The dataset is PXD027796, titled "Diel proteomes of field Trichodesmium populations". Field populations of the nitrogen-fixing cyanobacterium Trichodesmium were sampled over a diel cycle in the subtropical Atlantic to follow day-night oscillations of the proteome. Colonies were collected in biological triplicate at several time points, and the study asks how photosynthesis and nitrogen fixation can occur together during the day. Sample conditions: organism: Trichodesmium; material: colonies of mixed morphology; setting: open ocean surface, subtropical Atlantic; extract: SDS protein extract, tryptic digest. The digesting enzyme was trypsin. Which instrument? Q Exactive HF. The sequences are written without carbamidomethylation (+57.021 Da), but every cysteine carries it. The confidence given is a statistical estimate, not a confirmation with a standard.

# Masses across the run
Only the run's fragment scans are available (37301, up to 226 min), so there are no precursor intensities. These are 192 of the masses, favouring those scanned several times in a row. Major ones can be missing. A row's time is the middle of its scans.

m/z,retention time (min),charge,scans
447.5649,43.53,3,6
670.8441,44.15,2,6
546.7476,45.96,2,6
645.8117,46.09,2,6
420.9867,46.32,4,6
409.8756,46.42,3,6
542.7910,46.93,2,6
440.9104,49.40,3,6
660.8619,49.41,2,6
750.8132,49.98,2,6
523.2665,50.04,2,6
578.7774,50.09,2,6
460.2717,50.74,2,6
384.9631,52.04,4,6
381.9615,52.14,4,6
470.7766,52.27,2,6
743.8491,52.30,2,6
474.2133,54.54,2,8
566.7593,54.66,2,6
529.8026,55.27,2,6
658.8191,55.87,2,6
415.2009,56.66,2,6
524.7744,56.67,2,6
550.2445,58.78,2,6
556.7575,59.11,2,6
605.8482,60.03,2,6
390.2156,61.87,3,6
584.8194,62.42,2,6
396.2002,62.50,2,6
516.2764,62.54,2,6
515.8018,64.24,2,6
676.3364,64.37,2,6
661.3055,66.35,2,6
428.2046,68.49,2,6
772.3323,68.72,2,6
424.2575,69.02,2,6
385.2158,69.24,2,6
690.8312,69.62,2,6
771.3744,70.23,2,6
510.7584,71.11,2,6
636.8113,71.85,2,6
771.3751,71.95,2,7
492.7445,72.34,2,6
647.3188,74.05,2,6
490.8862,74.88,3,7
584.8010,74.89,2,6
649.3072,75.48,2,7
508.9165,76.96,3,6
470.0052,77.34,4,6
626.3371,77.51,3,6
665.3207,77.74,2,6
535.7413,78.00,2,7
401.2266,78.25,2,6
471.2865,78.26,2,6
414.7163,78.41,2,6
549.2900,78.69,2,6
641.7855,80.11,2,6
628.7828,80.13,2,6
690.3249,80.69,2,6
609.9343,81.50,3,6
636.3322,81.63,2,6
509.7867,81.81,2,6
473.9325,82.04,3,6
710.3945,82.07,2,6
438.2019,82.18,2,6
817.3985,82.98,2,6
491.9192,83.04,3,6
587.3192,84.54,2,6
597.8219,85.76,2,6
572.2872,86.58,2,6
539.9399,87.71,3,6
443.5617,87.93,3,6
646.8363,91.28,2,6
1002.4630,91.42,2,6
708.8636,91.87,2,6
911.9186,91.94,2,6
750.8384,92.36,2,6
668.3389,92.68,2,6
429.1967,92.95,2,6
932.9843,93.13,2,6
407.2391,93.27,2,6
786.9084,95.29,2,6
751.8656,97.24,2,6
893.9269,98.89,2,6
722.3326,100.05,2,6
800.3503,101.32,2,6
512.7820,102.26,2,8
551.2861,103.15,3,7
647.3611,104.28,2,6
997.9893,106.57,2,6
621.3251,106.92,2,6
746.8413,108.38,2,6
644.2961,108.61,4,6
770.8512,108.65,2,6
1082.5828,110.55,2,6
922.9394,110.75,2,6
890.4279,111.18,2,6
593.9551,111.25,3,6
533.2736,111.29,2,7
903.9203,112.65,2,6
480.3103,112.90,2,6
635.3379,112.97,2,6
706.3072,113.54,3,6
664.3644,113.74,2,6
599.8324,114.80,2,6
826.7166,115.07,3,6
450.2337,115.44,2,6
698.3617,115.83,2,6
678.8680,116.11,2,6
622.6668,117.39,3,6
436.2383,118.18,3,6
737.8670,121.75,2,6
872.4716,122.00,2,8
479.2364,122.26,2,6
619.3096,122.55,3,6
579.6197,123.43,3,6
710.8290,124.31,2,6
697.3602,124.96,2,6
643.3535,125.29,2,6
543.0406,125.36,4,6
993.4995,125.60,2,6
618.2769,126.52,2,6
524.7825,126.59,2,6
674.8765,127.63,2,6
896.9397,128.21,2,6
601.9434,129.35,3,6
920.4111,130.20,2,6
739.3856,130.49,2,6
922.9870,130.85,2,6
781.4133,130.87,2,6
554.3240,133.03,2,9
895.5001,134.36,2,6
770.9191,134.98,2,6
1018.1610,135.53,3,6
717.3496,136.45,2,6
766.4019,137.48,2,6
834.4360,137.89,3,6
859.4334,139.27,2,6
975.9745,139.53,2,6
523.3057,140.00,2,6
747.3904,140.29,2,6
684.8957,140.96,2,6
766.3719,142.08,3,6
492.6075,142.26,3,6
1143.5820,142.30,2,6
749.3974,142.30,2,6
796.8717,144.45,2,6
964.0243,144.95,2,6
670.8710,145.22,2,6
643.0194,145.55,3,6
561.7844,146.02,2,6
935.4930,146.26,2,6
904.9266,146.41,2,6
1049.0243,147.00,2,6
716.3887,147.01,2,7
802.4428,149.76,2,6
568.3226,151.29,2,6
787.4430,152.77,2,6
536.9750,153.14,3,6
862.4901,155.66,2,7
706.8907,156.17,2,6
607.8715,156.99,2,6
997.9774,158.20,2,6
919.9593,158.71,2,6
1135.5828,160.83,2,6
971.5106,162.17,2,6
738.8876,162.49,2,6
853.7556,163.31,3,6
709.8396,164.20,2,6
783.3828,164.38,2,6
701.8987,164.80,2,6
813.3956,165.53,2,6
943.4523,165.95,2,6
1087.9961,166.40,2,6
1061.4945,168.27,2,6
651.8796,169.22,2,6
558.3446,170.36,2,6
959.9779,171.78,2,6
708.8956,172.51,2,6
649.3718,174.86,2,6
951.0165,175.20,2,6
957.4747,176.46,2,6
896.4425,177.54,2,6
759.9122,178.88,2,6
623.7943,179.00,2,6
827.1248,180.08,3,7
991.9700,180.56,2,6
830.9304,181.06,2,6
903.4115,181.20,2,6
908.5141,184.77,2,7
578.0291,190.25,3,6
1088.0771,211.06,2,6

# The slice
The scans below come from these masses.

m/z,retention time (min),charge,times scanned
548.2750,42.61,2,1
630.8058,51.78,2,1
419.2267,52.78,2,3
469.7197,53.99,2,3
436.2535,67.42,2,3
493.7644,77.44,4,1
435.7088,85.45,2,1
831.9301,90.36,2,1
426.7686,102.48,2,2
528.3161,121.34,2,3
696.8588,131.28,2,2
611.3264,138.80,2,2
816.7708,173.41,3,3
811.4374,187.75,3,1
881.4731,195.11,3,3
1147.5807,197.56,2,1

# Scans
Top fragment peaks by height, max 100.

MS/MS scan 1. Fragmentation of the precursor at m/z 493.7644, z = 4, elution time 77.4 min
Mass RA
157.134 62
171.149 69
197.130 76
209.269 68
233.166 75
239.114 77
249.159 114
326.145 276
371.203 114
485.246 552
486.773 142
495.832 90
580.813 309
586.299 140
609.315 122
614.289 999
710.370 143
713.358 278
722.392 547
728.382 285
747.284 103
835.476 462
Assignment: RVDGGEVVSTHIIARPHE 0.99
Peaks accounted for: 239.114: TH internal, 326.145: STH internal, 371.203: b3, 485.246: b5, 486.773: y8++, 580.813: y10++, 609.315: y5, 614.289: b6, 713.358: b7, 722.392: y6, 835.476: y7

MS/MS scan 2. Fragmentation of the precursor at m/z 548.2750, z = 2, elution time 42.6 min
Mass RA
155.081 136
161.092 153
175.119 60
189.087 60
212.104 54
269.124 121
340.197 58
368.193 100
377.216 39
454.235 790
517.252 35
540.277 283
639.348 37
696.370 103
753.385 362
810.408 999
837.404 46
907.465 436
Assignment: TSPGGGVYTTR 0.99
Peaks accounted for: 155.081: PG internal, 161.092: a2, 175.119: y1, 189.087: b2, 212.104: PGG internal, 269.124: PGGG internal, 368.193: y7-H2O++, 377.216: y3, 454.235: y9++, 540.277: y4, 639.348: y5, 696.370: y6, 753.385: y7, 810.408: y8, 907.465: y9

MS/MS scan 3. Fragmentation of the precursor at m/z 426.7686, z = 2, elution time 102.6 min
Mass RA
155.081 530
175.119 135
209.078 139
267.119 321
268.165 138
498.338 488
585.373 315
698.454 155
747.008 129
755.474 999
Assignment: PGLSPILR 0.99
Peaks accounted for: 155.081: b2, 175.119: y1, 268.165: b3, 498.338: y4, 585.373: y5, 698.454: y6, 755.474: y7

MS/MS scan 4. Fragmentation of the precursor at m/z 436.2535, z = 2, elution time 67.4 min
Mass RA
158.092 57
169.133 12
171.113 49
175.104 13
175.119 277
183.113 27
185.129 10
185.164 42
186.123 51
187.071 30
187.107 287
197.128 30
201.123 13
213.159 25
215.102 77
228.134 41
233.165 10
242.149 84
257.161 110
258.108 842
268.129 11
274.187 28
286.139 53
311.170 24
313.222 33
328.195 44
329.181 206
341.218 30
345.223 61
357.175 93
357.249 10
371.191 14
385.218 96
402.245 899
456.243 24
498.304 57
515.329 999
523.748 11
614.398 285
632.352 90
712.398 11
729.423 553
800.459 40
Assignment: AADVIGAVR 0.99
Peaks accounted for: 158.092: y1-NH3, 171.113: IG internal, 175.119: y1, 185.164: VI-CO internal, 187.071: AD internal, 187.107: DV-CO internal, 213.159: VI internal, 215.102: DV internal, 228.134: GAV internal, 242.149: IGA internal, 257.161: y2-NH3, 258.108: b3, 274.187: y2, 286.139: ADV internal, 328.195: y3-NH3, 329.181: a4, 341.218: VIGA internal, 345.223: y3, 357.175: b4, 385.218: y4-NH3, 402.245: y4, 498.304: y5-NH3, 515.329: y5, 614.398: y6, 712.398: y7-NH3, 729.423: y7, 800.459: y8

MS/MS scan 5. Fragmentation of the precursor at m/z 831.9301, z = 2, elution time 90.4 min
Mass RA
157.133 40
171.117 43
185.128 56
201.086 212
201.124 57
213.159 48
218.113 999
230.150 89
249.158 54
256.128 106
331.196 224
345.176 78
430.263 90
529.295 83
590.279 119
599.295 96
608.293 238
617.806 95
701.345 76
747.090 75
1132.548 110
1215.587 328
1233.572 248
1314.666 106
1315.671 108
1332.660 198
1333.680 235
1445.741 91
Assignment: TKDIAGDGTTTATVLAQ 0.99
Peaks accounted for: 157.133: IA-CO internal, 185.128: IA internal, 201.086: y2-NH3, 201.124: TV internal, 213.159: VL internal, 218.113: y2, 230.150: b2, 331.196: y3, 345.176: b3, 430.263: y4, 529.295: b5, 608.293: b13-H2O++, 701.345: b7, 1132.548: b12, 1215.587: b13-H2O, 1332.660: b14, 1445.741: b15

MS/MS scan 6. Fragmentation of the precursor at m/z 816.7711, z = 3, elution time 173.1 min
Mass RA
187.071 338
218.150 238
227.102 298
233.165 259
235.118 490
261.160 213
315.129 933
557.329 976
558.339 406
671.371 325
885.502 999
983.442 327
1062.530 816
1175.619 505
Assignment: GEQVPHPFIGIQM(ox)ITLNPEIAK 0.90
Peaks accounted for: 187.071: b2, 218.150: y2, 227.102: PE internal, 233.165: FI-CO internal, 235.118: PH internal, 261.160: FI internal, 315.129: b3, 557.329: y5, 671.371: y6, 885.502: y8, 1062.530: b10, 1175.619: b11

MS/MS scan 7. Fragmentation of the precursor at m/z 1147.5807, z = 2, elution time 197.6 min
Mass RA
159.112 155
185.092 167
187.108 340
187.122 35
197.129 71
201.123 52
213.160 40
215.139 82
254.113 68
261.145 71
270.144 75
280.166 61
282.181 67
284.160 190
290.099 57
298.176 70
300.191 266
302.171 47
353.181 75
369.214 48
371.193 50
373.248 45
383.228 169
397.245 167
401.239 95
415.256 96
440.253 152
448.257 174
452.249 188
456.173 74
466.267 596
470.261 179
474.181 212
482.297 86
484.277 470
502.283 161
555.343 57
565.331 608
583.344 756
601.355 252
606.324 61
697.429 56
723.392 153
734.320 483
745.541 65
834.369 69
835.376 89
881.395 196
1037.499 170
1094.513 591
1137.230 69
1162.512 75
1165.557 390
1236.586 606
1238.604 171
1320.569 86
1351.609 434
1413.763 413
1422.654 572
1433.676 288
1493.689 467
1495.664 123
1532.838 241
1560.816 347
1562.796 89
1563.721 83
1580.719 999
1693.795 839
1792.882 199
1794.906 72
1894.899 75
Assignment: SVITTVVTAADAAGRFPSSSDLE 0.99
Peaks accounted for: 159.112: a2, 185.092: PS internal, 187.108: b2, 197.129: IT-H2O internal, 201.123: TV internal, 213.160: VI internal, 215.139: IT internal, 261.145: y2, 282.181: b3-H2O, 284.160: TTV-H2O internal, 290.099: SSD internal, 300.191: b3, 302.171: TTV internal, 383.228: b4-H2O, 401.239: b4, 415.256: VITT internal, 474.181: PSSSD internal, 484.277: b5-H2O, 502.283: b5, 583.344: b6-H2O, 601.355: b6, 734.320: y7, 881.395: y8, 1037.499: y9, 1094.513: y10, 1165.557: y11, 1236.586: y12, 1351.609: y13, 1413.763: b15, 1422.654: y14, 1493.689: y15, 1532.838: a16, 1560.816: b16, 1693.795: y17, 1792.882: y18

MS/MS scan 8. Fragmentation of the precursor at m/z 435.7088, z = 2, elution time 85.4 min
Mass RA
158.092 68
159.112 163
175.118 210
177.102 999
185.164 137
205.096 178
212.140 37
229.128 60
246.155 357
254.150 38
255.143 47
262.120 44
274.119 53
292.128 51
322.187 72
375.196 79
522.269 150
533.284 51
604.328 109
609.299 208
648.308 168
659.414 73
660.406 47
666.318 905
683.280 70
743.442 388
Assignment: GFGSFEAR 0.99
Peaks accounted for: 158.092: y1-NH3, 175.118: y1, 177.102: a2, 205.096: b2, 229.128: y2-NH3, 246.155: y2, 262.120: b3, 274.119: FGS-H2O internal, 292.128: FGS internal, 375.196: y3, 522.269: y4, 609.299: y5, 648.308: y6-H2O, 666.318: y6

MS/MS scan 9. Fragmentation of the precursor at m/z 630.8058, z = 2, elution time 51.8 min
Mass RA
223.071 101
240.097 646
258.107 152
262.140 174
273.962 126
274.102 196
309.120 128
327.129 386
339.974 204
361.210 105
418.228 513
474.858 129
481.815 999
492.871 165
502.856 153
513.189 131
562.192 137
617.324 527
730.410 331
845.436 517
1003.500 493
Assignment: EQSADIAQGVDK 0.99
Peaks accounted for: 240.097: b2-H2O, 258.107: b2, 262.140: y2, 274.102: SAD internal, 327.129: b3-H2O, 361.210: y3, 418.228: y4, 513.189: b5-H2O, 617.324: y6, 730.410: y7, 845.436: y8, 1003.500: y10

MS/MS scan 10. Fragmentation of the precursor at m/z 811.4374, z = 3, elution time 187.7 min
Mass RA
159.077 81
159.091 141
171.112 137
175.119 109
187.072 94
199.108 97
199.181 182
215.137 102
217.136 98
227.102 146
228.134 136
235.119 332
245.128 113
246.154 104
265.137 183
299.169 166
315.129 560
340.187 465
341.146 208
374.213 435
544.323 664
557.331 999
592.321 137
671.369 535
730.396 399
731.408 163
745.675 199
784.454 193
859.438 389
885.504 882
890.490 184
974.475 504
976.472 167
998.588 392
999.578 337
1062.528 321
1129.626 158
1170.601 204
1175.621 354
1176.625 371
Against scan 6, this peptide measures about 16.00 Da lighter. Shared peaks include that scan's b2, b3, b10, b11, y5, y6 and y8.
Assignment: GEQVPHPFIGIQMITLNPEIAK 0.90
Peaks accounted for: 159.077: a2, 187.072: b2, 299.169: GIQ internal, 315.129: b3, 340.187: PEI internal, 341.146: NPE internal, 557.331: y5, 592.321: PHPFI internal, 671.369: y6, 784.454: y7, 885.504: y8, 998.588: y9, 1062.528: b10, 1129.626: y10, 1175.621: b11, 1176.625: b11 M+1

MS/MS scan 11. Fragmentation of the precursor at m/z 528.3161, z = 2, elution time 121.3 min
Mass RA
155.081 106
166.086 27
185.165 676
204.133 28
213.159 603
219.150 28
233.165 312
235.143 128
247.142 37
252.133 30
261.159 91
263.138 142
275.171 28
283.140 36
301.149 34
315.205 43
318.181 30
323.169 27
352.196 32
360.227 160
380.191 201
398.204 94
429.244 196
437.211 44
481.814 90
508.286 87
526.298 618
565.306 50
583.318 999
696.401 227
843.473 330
Assignment: LVFLGPPGAGK 0.99
Peaks accounted for: 155.081: GP internal, 185.165: a2, 204.133: y2, 213.159: b2, 219.150: VF-CO internal, 233.165: FL-CO internal, 247.142: VF internal, 252.133: GPP internal, 261.159: FL internal, 275.171: y3, 283.140: PGAG internal, 318.181: FLG internal, 323.169: PPGA internal, 360.227: b3, 380.191: PPGAG internal, 429.244: y5, 526.298: y6, 583.318: y7, 696.401: y8, 843.473: y9

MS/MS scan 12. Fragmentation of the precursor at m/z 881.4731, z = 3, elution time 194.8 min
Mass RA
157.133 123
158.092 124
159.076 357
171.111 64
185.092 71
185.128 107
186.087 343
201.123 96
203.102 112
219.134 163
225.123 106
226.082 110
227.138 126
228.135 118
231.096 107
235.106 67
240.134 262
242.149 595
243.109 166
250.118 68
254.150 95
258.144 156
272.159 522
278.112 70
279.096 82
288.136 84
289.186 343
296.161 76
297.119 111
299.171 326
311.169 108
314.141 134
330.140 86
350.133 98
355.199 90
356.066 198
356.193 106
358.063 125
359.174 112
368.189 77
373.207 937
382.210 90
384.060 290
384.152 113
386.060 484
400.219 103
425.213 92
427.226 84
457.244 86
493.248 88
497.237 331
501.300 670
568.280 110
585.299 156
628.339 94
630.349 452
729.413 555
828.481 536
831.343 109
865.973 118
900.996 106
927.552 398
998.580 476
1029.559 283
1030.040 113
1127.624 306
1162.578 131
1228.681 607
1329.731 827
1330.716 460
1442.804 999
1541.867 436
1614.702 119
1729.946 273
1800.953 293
Assignment: SALQNAGSIAGMVLTTEAVVVEKPEK 0.99
Peaks accounted for: 157.133: AL-CO internal, 158.092: NA-CO internal, 159.076: b2, 171.111: AV internal, 185.092: TT-H2O internal, 185.128: AL internal, 186.087: NA internal, 201.123: SI internal, 203.102: TT internal, 231.096: TE internal, 242.149: y4-H2O++, 243.109: QN internal, 254.150: b3-H2O, 258.144: y2-H2O, 272.159: b3, 288.136: GMV internal, 330.140: NAGS internal, 355.199: y3-H2O, 356.193: LQN internal, 359.174: AGMV internal, 373.207: y3, 382.210: b4-H2O, 400.219: b4, 427.226: ALQN internal, 497.237: b5-NH3, 501.300: y4, 568.280: b6-NH3, 585.299: b6, 630.349: y5, 729.413: y6, 828.481: y7, 900.996: y17++, 927.552: y8, 998.580: y9, 1029.559: y20++, 1127.624: y10, 1228.681: y11, 1329.731: y12, 1442.804: y13, 1541.867: y14, 1729.946: y16, 1800.953: y17

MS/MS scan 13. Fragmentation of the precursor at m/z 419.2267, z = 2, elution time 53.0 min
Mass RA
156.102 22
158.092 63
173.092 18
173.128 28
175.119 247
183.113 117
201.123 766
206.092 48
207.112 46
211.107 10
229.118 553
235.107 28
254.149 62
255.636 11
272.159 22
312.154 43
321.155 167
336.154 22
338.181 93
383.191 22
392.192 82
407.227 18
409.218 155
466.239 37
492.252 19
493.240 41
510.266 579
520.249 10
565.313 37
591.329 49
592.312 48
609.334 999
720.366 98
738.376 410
Assignment: VEVTAYR 0.98
Peaks accounted for: 158.092: y1-NH3, 173.092: TA internal, 175.119: y1, 201.123: a2, 207.112: AY-CO internal, 211.107: b2-H2O, 229.118: b2, 235.107: AY internal, 254.149: VTA-H2O internal, 255.636: y4++, 272.159: VTA internal, 321.155: y2-NH3, 336.154: TAY internal, 338.181: y2, 392.192: y3-NH3, 409.218: y3, 492.252: y4-H2O, 493.240: y4-NH3, 510.266: y4, 591.329: y5-H2O, 592.312: y5-NH3, 609.334: y5, 720.366: y6-H2O, 738.376: y6

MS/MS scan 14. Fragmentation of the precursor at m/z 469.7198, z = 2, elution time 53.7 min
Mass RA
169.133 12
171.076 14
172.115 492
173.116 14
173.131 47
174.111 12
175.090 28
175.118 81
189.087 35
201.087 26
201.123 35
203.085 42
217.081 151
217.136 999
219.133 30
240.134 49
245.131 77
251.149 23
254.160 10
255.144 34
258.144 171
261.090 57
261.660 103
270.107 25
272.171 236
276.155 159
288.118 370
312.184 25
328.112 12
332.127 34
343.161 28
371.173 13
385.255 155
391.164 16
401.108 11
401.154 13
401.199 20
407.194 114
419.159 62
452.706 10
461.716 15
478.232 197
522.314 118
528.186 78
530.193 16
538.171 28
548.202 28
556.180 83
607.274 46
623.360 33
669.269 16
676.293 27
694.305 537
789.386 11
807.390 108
Assignment: unassigned

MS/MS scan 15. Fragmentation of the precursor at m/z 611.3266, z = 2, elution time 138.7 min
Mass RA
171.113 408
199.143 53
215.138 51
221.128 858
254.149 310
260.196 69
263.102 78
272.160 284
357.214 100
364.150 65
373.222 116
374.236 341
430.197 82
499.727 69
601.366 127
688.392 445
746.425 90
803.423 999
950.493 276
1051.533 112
Assignment: GLTFDSGGLNLK 0.99
Peaks accounted for: 171.113: b2, 215.138: LT internal, 254.149: b3-H2O, 260.196: y2, 263.102: FD internal, 272.160: b3, 357.214: y3-NH3, 364.150: TFD internal, 374.236: y3, 601.366: y6, 688.392: y7, 803.423: y8, 950.493: y9, 1051.533: y10

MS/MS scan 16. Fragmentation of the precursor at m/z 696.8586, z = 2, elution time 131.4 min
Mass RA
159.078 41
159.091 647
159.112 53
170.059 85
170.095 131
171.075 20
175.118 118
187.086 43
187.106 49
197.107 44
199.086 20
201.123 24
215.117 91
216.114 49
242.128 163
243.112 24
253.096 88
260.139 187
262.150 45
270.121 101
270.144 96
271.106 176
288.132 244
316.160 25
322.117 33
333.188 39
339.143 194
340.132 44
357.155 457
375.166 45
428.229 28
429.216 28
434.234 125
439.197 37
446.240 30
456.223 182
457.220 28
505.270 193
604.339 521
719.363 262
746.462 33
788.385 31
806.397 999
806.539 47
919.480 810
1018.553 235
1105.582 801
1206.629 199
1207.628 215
Assignment: unassigned

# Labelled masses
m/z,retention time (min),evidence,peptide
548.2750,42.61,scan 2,TSPGGGVYTTR
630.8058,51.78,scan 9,EQSADIAQGVDK
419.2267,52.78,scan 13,VEVTAYR
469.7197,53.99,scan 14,unlabelled
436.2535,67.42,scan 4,AADVIGAVR
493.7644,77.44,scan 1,RVDGGEVVSTHIIARPHE
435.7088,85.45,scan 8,GFGSFEAR
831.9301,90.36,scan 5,TKDIAGDGTTTATVLAQ
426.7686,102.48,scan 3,PGLSPILR
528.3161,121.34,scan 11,LVFLGPPGAGK
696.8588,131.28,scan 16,unlabelled
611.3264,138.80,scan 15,GLTFDSGGLNLK
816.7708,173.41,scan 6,GEQVPHPFIGIQM(ox)ITLNPEIAK
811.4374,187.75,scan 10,GEQVPHPFIGIQMITLNPEIAK
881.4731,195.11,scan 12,SALQNAGSIAGMVLTTEAVVVEKPEK
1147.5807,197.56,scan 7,SVITTVVTAADAAGRFPSSSDLE